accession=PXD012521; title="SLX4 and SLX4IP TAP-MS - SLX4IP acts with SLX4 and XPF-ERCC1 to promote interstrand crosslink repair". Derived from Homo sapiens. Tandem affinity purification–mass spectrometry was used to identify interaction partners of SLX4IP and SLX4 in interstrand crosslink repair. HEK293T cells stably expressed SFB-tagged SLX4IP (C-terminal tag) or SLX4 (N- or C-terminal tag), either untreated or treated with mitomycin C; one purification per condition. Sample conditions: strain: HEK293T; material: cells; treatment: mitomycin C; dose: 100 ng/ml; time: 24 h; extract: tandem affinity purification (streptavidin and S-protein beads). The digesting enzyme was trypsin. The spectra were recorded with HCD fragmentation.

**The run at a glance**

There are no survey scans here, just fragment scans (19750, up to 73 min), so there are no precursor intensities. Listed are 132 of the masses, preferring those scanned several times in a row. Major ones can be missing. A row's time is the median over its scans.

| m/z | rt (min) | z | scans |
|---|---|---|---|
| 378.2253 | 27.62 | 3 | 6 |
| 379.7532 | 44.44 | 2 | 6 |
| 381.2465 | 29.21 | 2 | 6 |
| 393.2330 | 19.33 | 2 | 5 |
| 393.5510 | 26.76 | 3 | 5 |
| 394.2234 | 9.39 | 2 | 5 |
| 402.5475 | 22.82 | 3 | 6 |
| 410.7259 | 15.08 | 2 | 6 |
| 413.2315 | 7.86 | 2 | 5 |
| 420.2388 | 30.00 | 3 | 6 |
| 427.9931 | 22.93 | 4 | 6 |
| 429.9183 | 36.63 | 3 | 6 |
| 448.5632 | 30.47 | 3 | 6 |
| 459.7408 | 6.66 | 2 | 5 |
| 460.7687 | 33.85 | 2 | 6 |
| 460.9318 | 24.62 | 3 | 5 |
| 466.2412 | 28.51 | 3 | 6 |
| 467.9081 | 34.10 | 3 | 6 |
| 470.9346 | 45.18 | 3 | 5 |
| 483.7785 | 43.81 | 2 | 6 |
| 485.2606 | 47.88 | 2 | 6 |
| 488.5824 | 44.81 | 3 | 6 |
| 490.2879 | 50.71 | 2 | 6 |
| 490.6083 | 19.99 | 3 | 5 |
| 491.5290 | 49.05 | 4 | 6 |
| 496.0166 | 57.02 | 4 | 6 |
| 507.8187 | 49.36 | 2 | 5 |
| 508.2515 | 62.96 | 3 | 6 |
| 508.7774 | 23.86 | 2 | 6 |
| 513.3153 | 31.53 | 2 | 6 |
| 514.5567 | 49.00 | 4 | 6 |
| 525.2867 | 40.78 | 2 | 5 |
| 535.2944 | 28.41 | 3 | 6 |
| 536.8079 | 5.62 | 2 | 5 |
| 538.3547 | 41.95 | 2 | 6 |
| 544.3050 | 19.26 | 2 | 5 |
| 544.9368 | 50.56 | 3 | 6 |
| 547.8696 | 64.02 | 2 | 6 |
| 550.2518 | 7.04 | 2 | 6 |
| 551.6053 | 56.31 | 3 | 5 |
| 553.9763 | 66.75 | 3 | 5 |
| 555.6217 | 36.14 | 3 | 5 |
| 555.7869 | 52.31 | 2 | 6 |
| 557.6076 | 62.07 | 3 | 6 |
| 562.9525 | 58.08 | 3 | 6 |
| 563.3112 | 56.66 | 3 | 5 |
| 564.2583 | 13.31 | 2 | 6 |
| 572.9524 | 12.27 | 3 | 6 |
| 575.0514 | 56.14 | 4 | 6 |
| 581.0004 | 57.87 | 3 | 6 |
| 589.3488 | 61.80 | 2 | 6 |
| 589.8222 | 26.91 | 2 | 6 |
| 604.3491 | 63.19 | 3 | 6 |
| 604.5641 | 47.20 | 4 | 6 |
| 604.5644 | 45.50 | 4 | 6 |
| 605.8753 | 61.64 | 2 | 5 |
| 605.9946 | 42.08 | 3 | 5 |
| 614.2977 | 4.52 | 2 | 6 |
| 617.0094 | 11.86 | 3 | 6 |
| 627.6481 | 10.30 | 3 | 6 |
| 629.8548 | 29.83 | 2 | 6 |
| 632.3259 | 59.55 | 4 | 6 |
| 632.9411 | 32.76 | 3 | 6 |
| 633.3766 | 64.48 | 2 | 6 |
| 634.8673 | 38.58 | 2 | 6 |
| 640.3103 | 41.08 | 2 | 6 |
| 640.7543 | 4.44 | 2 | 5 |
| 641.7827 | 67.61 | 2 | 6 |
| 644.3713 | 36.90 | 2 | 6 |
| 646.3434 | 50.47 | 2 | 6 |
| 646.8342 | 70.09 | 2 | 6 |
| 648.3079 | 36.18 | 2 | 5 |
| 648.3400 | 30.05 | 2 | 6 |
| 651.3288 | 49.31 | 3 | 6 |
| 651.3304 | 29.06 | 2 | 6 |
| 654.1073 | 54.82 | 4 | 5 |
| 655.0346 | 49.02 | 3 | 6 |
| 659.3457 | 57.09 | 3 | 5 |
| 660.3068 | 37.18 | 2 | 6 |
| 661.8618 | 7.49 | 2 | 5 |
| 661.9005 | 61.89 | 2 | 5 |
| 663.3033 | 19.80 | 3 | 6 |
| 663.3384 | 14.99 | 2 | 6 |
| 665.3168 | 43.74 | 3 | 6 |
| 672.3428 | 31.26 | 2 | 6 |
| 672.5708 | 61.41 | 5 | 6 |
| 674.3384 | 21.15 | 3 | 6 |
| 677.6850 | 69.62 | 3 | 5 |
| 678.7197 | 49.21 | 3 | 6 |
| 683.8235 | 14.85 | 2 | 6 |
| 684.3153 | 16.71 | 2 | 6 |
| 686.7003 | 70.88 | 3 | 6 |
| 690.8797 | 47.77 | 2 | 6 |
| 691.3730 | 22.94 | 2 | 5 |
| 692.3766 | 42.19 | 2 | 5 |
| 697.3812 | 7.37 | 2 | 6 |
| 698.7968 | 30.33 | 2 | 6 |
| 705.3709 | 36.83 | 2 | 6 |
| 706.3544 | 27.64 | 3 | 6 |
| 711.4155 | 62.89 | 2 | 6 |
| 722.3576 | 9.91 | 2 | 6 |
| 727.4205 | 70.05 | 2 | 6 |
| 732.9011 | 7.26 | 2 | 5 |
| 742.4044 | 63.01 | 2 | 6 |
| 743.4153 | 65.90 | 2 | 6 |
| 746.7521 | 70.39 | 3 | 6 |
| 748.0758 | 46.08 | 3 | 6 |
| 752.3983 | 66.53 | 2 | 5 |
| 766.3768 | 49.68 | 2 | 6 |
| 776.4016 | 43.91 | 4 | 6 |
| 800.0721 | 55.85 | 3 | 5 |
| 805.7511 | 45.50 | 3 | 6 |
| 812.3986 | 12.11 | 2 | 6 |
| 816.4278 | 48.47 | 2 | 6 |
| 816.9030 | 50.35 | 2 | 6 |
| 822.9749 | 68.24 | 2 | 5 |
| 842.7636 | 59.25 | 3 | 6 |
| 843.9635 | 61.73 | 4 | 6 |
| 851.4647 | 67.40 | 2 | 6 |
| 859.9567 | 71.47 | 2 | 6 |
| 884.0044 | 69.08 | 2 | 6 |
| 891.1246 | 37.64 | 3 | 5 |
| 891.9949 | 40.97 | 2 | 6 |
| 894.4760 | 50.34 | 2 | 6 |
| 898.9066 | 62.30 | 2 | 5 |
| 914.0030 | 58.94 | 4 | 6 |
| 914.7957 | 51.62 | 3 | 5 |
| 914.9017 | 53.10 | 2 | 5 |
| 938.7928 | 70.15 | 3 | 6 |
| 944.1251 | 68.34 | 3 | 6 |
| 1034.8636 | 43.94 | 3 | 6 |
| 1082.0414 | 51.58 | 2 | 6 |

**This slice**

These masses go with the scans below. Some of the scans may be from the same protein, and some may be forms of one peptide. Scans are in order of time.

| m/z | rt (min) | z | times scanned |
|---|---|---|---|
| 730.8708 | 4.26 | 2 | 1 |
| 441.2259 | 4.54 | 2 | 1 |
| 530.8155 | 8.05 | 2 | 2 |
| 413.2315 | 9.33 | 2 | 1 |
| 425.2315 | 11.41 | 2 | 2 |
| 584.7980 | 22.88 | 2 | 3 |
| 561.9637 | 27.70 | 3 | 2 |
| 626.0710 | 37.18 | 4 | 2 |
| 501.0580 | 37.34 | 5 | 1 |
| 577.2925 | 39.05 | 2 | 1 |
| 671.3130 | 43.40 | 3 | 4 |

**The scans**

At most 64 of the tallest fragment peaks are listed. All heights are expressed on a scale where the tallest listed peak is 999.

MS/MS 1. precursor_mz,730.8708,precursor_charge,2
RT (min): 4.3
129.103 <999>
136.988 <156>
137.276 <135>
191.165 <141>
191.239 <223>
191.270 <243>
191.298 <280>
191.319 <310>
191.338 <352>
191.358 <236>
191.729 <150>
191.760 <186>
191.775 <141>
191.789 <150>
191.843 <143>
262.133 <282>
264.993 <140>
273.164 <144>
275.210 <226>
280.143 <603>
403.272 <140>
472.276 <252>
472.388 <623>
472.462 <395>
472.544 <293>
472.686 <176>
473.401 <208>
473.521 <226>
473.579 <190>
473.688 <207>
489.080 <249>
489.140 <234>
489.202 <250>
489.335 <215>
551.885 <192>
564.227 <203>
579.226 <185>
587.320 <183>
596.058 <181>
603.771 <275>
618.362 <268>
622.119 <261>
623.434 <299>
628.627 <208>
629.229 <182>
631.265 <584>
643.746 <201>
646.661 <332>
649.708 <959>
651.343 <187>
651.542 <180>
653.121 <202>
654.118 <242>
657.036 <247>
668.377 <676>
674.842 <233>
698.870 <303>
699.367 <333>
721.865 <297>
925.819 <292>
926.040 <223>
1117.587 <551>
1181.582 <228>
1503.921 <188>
Rank 1: AAHSM(ox)DTLGSAGAKK, 0.90
Source protein: Acyl-CoA dehydrogenase family member 11 (ACAD11, Q709F0)
Annotation:
mz,ion
129.103,y1-H2O
262.133,b3-H2O
275.210,y2
280.143,b3
403.272,y4
618.362,y7
629.229,b6
698.870,p-CH4SO++
699.367,p-CH4SO++ 13C
721.865,p-H2O++
1117.587,y12-CH4SO
1181.582,y12

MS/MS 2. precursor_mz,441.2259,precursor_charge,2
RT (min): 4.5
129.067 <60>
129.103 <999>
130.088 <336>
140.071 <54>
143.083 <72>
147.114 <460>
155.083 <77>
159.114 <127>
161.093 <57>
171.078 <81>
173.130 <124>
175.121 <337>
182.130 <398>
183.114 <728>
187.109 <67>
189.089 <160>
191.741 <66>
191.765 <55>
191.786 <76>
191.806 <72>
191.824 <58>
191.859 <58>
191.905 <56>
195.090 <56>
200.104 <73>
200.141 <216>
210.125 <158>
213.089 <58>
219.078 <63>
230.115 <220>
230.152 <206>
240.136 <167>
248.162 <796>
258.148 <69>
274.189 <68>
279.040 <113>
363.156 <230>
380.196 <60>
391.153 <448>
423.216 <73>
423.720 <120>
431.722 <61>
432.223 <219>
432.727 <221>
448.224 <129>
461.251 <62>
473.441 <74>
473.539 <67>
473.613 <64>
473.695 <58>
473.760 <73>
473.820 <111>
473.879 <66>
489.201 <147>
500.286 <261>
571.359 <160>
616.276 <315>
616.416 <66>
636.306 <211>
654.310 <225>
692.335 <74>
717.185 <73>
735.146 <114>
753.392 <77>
Rank 1: QVSTW(diox)TK, 0.85
Source protein: Acyl-CoA dehydrogenase family member 11 (ACAD11, Q709F0)
Annotation:
mz,ion
129.103,y1-H2O
130.088,y1-NH3
147.114,y1
200.141,a2
210.125,b2-H2O
230.152,y2-H2O
248.162,y2
432.223,p-H2O++
432.727,p-H2O++ 13C
448.224,y3-H2O
616.276,b5-H2O
636.306,y5-H2O
654.310,y5
753.392,y6

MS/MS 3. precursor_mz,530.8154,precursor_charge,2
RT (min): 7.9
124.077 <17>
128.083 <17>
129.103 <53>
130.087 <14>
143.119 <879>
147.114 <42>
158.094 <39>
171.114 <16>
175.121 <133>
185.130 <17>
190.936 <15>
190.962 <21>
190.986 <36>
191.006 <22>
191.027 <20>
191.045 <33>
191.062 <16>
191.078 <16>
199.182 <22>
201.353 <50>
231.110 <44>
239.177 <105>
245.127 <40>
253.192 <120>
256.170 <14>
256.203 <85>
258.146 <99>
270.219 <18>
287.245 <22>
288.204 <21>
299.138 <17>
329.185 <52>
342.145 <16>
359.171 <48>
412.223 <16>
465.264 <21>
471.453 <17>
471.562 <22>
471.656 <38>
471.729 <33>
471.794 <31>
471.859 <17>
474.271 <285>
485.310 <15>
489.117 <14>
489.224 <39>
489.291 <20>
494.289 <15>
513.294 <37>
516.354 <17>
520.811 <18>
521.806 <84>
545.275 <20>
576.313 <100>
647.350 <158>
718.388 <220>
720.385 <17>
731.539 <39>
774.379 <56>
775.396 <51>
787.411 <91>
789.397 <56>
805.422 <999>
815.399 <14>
Rank 1: not identified

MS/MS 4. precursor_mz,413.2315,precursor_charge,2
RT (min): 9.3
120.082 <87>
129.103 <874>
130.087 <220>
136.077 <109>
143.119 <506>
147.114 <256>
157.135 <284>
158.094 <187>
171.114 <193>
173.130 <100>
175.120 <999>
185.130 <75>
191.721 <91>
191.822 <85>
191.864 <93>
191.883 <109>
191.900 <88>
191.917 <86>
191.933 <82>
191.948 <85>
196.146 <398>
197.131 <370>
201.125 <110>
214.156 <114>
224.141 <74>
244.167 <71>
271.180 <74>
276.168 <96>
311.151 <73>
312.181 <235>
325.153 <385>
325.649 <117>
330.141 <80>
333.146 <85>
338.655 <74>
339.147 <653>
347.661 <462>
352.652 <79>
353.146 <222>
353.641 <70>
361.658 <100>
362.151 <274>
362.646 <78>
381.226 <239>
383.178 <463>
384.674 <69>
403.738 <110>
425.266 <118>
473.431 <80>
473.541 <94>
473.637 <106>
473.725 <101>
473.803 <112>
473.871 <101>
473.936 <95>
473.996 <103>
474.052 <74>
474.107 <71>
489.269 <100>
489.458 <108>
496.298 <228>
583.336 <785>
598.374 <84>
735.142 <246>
Rank 1: unassigned

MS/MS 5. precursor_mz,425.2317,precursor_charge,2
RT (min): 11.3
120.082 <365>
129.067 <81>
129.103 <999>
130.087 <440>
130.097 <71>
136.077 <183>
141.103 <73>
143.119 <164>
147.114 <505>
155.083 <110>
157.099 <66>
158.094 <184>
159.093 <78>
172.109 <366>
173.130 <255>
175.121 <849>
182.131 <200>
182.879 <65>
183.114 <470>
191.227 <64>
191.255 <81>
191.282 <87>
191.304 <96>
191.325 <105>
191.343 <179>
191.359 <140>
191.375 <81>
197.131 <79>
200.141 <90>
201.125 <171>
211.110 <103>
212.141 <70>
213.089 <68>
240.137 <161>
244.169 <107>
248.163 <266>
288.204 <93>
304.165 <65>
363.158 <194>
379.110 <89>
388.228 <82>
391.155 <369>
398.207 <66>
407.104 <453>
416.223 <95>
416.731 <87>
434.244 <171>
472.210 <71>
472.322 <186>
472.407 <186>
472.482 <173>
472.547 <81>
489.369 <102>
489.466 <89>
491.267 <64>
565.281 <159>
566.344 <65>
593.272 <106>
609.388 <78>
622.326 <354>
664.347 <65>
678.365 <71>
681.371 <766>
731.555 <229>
Relative to scan 2, the neutral mass is about 31.99 Da lighter. Recurring here: scan 2's y1 and y2. Moved by the same mass: scan 2's y5 to 622.326.
Rank 1: QVSTWTK, 0.90
Source protein: Acyl-CoA dehydrogenase family member 11 (ACAD11, Q709F0)
Annotation:
mz,ion
129.103,y1-H2O
130.087,y1-NH3
147.114,y1
159.093,Imm-W
200.141,a2
211.110,b2-NH3
248.163,y2
398.207,b4-H2O
416.223,p-H2O++
434.244,y3
622.326,y5

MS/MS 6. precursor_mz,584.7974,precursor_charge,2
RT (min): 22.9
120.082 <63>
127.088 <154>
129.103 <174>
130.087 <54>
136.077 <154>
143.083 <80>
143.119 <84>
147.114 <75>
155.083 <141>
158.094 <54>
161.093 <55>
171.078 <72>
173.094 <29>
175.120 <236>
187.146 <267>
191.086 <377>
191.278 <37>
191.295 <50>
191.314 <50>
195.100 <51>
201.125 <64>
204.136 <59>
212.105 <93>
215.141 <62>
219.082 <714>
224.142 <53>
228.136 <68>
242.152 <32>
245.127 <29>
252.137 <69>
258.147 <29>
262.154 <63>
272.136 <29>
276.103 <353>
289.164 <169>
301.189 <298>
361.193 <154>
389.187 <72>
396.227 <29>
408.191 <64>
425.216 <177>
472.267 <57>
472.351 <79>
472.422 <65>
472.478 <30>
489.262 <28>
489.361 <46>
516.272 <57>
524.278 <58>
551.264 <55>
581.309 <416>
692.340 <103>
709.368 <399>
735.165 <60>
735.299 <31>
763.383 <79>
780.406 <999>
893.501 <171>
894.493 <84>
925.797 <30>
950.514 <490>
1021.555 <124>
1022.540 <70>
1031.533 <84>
Rank 1: M(ox)AGIAQGVYSR, 0.99
Source protein: Acyl-CoA dehydrogenase family member 11 (ACAD11, Q709F0)
Annotation:
mz,ion
136.077,Imm-Y
155.083,b2-CH4SO
158.094,y1-NH3
175.120,y1
191.086,a2
212.105,b3-CH4SO
219.082,b2
242.152,int(AGI)
245.127,y2-NH3
262.154,y2
276.103,b3
361.193,a4
389.187,b4
396.227,b5-CH4SO
408.191,y3-NH3
425.216,y3
581.309,y5
692.340,y6-NH3
709.368,y6
763.383,y7-NH3
780.406,y7
950.514,y9
1021.555,y10

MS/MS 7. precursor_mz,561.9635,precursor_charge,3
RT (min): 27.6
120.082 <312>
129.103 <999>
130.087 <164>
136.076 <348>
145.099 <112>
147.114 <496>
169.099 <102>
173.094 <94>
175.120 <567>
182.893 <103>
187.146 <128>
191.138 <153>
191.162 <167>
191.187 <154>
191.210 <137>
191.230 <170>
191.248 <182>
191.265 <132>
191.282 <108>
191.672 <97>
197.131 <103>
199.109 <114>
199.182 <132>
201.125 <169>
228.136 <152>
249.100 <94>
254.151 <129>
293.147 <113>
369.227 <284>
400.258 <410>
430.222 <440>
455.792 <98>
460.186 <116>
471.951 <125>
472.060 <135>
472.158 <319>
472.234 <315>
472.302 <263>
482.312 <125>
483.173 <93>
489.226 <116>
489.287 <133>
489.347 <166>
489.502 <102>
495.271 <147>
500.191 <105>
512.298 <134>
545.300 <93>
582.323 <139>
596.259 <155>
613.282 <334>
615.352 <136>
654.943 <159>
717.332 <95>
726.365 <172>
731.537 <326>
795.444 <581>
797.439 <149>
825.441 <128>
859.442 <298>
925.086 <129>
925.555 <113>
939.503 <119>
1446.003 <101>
Rank 1: QHSM(ox)ILVPM(ox)NTPGVK, 0.99
Source protein: Acyl-CoA dehydrogenase family member 11 (ACAD11, Q709F0)
Annotation:
mz,ion
129.103,y1-H2O
130.087,y1-NH3
147.114,y1
249.100,b2-NH3
254.151,int(PGV)
400.258,y4
430.222,y8++
460.186,int(PM(ox)NT)
483.173,b4-NH3
500.191,b4
596.259,b5-NH3
613.282,b5
615.352,y6
726.365,b6
795.444,y8-CH4SO
797.439,a7
825.441,b7
859.442,y8

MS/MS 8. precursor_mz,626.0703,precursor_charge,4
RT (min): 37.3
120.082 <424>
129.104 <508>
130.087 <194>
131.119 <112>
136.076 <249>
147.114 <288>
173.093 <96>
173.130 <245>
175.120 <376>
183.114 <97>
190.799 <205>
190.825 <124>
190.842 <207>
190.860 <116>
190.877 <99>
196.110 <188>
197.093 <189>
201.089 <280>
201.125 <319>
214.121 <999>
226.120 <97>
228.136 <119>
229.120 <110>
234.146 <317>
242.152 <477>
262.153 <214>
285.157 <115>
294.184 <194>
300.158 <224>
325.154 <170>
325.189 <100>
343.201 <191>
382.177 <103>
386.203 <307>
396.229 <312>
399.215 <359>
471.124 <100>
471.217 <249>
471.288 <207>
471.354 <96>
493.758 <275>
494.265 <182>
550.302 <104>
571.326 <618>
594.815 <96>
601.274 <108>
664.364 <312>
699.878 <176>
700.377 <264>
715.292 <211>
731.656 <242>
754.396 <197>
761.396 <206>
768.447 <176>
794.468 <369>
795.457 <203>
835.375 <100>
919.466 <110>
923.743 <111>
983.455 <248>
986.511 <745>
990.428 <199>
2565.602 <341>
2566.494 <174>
Rank 1: M(ox)KPGATGESDLAEVLPQHKFDSK, 0.90
Source protein: Acyl-CoA dehydrogenase family member 11 (ACAD11, Q709F0)
Annotation:
mz,ion
120.082,Imm-F
129.104,y1-H2O
130.087,y1-NH3
147.114,y1
226.120,int(PGA)
234.146,y2
300.158,int(DLA)
493.758,y8++
550.302,y9++
664.364,y11++
699.878,y12++
700.377,y12++ 13C
761.396,y6
986.511,y8
990.428,b10

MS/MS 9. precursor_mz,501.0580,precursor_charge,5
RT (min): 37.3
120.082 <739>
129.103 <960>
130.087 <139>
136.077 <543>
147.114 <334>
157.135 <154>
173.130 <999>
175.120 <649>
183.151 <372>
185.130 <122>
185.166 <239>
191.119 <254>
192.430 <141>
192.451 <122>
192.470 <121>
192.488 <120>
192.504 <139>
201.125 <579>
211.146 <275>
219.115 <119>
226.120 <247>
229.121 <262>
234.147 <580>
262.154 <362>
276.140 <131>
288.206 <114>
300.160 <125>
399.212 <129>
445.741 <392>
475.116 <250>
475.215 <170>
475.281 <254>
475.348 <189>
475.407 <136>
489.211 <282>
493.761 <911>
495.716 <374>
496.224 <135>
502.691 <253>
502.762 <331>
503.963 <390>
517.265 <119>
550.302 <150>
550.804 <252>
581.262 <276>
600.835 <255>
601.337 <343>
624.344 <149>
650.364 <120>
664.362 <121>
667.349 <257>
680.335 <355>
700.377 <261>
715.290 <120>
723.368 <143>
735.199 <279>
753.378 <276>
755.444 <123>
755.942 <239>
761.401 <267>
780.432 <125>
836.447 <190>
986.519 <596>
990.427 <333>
The same neutral mass as scan 8, in a different charge state and at about the same time. Shared peaks include that scan's b10, y1, y2, y6, y8, y8++, y9++ and y11++.
Rank 1: M(ox)KPGATGESDLAEVLPQHKFDSK, 0.90
Source protein: Acyl-CoA dehydrogenase family member 11 (ACAD11, Q709F0)
Annotation:
mz,ion
120.082,Imm-F
129.103,y1-H2O
130.087,y1-NH3
147.114,y1
226.120,int(PGA)
234.147,y2
276.140,b2
300.160,int(DLA)
493.761,y8++
495.716,b10++
550.302,y9++
624.344,y5
664.362,y11++
753.378,int(PQHKFD)
761.401,y6
986.519,y8
990.427,b10

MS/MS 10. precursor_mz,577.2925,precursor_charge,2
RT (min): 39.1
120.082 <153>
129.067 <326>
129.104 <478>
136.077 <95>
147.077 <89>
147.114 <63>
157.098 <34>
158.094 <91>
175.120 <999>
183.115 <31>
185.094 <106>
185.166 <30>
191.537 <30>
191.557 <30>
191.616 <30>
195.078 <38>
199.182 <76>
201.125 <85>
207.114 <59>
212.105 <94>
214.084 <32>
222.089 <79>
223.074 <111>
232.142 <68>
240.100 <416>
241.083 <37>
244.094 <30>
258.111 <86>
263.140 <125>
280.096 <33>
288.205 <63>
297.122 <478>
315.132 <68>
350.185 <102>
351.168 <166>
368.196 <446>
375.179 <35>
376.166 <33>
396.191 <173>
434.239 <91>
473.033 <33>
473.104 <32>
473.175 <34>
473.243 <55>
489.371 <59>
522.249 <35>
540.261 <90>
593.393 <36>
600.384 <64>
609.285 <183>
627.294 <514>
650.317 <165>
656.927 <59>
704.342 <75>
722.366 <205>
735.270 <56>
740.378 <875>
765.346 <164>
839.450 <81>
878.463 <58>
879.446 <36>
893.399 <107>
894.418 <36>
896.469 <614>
Rank 1: EQGVLSFW(diox)R, 0.90
Source protein: ADP/ATP translocase 2 (SLC25A5, P05141) (or a close relative)
Annotation:
mz,ion
120.082,Imm-F
129.104,int(GV-CO)
157.098,int(GV)
158.094,y1-NH3
175.120,y1
183.115,int(LS-H2O)
201.125,int(LS)
240.100,b2-H2O
241.083,b2-NH3
258.111,b2
297.122,b3-H2O
315.132,b3
375.179,y2-H2O
376.166,y2-NH3
396.191,b4-H2O
522.249,y3-H2O
540.261,y3
609.285,y4-H2O
627.294,y4
722.366,y5-H2O
740.378,y5
839.450,y6
878.463,y7-H2O
879.446,y7-NH3
896.469,y7

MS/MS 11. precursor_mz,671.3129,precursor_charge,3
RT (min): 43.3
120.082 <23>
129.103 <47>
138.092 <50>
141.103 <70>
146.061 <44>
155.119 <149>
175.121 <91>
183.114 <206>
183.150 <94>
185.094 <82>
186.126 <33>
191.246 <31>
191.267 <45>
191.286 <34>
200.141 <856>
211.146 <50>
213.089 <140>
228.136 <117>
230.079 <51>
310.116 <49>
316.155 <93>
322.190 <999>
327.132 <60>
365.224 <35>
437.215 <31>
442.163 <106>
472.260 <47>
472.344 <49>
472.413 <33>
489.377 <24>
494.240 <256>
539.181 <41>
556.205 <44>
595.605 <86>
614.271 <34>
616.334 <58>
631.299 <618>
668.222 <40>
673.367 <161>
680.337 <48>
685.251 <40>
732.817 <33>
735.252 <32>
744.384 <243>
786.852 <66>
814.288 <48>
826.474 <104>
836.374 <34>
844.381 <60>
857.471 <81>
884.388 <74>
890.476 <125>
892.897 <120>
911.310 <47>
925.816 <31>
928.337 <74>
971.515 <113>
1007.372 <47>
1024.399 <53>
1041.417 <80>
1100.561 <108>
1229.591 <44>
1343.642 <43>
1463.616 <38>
Rank 1: NLPDNDNEENLIHGDFR, 0.99
Source protein: Acyl-CoA dehydrogenase family member 11 (ACAD11, Q709F0)
Annotation:
mz,ion
120.082,Imm-F
175.121,y1
183.150,int(LP-CO)
185.094,int(PD-CO)
200.141,a2
211.146,int(LP)
213.089,int(PD)
228.136,b2
230.079,int(DN)
310.116,int(HGD)
316.155,y5++
322.190,y2
327.132,int(PDN)
437.215,y3
442.163,int(PDND)
494.240,y4
556.205,int(PDNDN)
595.605,y15+++
614.271,y5-NH3
631.299,y5
685.251,int(PDNDNE)
744.384,y6
786.852,y13++
844.381,y14++
857.471,y7
884.388,y15-NH3++
892.897,y15++
971.515,y8
1024.399,b9-NH3
1041.417,b9
1100.561,y9
1229.591,y10
1343.642,y11

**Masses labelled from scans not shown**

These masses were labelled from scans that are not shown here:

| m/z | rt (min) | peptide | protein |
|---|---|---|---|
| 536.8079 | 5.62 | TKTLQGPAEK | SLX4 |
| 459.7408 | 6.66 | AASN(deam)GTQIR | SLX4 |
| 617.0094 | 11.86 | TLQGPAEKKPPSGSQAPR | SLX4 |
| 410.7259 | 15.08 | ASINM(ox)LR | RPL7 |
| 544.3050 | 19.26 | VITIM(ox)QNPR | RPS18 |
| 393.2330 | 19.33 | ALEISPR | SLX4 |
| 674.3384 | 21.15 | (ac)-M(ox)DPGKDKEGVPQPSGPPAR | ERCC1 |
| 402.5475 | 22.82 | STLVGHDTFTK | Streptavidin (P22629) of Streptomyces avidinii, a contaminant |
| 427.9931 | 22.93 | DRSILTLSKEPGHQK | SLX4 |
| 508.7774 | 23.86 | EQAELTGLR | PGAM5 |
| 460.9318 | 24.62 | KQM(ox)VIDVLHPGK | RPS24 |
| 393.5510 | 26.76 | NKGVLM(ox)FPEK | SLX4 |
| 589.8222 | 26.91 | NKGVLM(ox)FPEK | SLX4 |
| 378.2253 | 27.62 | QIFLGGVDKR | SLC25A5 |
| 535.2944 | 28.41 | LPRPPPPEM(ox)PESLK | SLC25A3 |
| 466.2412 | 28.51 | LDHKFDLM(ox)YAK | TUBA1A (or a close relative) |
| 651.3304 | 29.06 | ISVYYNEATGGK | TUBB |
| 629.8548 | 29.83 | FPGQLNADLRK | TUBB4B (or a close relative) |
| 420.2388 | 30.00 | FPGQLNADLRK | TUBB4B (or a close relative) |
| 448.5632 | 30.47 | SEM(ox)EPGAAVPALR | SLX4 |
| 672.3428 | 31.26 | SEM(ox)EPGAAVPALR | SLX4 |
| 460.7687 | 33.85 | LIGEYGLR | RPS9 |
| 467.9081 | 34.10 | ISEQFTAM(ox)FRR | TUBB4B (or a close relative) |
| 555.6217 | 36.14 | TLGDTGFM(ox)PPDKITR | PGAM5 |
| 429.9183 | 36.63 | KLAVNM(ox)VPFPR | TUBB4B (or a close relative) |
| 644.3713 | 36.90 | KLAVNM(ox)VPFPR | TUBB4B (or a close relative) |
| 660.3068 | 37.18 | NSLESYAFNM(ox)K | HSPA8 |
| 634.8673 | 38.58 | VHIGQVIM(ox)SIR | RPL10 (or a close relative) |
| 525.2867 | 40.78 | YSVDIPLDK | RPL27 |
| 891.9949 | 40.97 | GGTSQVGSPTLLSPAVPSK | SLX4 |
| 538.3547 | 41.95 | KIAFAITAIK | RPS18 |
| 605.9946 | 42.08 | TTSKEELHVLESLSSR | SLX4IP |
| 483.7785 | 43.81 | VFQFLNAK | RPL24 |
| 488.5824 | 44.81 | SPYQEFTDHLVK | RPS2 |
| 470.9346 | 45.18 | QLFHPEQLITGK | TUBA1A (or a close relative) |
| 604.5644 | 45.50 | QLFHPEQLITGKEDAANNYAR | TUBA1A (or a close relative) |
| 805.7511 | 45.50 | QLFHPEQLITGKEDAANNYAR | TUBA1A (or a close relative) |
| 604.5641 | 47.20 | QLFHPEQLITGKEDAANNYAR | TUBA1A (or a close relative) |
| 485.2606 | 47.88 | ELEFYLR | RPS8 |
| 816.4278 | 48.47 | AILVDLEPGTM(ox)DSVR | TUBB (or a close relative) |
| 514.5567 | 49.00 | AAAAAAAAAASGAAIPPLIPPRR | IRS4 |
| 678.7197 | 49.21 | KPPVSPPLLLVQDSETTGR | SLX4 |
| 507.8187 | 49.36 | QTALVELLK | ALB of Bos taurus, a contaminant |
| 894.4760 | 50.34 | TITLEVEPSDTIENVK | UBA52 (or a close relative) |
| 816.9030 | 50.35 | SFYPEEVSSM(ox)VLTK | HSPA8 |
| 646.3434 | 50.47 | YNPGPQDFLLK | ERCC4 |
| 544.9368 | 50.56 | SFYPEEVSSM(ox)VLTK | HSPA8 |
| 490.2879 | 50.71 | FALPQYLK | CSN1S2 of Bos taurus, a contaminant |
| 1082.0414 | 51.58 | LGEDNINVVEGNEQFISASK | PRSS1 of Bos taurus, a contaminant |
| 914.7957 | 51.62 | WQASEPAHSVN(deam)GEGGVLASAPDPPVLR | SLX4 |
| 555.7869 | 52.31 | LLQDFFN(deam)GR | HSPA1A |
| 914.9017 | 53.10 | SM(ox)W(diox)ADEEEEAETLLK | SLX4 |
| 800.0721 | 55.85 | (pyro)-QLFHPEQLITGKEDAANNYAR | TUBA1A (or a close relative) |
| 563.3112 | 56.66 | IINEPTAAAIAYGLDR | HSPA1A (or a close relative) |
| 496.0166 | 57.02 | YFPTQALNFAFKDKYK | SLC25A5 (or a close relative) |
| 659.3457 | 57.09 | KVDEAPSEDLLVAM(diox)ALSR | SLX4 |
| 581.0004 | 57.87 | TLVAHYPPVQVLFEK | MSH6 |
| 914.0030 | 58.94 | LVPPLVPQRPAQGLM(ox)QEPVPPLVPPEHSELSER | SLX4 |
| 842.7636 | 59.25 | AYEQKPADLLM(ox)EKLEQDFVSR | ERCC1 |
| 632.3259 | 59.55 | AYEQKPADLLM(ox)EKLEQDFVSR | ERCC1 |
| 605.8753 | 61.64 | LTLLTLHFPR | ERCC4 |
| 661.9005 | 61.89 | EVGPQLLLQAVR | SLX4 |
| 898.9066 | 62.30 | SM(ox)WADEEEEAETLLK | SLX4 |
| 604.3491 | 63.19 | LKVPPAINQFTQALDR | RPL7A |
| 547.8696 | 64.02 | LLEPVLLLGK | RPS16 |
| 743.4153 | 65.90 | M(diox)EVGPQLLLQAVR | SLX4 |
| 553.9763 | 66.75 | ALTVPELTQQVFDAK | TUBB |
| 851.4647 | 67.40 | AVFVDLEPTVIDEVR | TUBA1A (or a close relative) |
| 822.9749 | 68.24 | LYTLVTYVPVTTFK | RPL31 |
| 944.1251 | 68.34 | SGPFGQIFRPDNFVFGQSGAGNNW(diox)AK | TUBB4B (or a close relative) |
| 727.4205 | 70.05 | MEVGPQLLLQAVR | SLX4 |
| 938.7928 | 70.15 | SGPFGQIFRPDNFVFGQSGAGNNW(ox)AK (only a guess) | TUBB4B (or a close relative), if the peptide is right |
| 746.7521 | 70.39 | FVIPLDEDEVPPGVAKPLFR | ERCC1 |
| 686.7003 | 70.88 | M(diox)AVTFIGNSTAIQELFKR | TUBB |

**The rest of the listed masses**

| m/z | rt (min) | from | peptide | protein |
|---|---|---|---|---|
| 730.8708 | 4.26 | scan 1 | AAHSM(ox)DTLGSAGAKK | ACAD11 |
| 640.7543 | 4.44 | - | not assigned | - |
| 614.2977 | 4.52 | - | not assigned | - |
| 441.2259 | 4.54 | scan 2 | QVSTW(diox)TK | ACAD11 |
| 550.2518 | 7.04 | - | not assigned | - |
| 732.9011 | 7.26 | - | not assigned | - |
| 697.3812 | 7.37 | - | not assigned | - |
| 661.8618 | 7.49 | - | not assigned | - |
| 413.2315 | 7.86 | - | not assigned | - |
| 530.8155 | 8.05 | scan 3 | not assigned | - |
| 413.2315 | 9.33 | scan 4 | not assigned | - |
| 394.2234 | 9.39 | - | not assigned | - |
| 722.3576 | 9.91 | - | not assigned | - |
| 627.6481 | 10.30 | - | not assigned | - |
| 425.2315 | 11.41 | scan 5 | QVSTWTK | ACAD11 |
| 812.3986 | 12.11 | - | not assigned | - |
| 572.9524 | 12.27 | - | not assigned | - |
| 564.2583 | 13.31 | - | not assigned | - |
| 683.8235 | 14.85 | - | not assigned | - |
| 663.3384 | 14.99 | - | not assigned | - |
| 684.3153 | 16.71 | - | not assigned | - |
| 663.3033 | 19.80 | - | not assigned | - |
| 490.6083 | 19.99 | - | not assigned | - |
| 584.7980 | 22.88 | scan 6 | M(ox)AGIAQGVYSR | ACAD11 |
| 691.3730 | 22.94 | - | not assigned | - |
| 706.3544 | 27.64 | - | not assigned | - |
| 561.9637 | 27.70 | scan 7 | QHSM(ox)ILVPM(ox)NTPGVK | ACAD11 |
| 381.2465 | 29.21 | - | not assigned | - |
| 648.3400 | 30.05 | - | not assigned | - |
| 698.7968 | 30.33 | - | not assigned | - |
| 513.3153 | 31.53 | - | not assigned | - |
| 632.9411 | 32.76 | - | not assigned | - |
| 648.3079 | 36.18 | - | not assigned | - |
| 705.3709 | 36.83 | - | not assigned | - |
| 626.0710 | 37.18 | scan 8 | M(ox)KPGATGESDLAEVLPQHKFDSK | ACAD11 |
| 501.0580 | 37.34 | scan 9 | M(ox)KPGATGESDLAEVLPQHKFDSK | ACAD11 |
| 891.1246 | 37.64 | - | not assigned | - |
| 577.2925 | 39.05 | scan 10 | EQGVLSFW(diox)R | SLC25A5 (or a close relative) |
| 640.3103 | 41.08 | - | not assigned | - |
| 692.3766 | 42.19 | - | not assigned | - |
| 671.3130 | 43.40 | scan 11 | NLPDNDNEENLIHGDFR | ACAD11 |
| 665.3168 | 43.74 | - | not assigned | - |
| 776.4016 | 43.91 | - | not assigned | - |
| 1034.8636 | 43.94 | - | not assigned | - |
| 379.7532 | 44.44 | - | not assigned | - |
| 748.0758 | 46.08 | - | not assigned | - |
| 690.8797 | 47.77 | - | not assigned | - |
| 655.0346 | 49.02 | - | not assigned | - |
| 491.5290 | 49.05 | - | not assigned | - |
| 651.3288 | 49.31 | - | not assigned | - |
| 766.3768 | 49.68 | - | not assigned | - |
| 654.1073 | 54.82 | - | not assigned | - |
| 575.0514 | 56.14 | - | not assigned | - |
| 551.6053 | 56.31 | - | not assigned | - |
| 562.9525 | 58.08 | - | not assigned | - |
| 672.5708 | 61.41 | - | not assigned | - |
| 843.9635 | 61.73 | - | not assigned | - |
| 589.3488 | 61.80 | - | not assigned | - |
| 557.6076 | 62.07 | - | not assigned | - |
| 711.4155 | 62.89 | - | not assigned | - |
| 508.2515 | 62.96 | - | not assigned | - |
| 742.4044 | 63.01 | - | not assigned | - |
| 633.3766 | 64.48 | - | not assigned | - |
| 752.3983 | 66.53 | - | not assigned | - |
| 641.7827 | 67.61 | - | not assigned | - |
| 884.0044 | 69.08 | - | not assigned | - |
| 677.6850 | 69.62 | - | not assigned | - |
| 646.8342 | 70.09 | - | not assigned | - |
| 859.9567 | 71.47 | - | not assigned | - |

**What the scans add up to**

- Scans 1, 2, 5, 6, 7, 8, 9 and 11: 6 peptides of Acyl-CoA dehydrogenase family member 11 (ACAD11, Q709F0). These scans cover residues 1-23, 179-185, 208-224, 316-326, 566-580 and 691-705 of its 780 residues.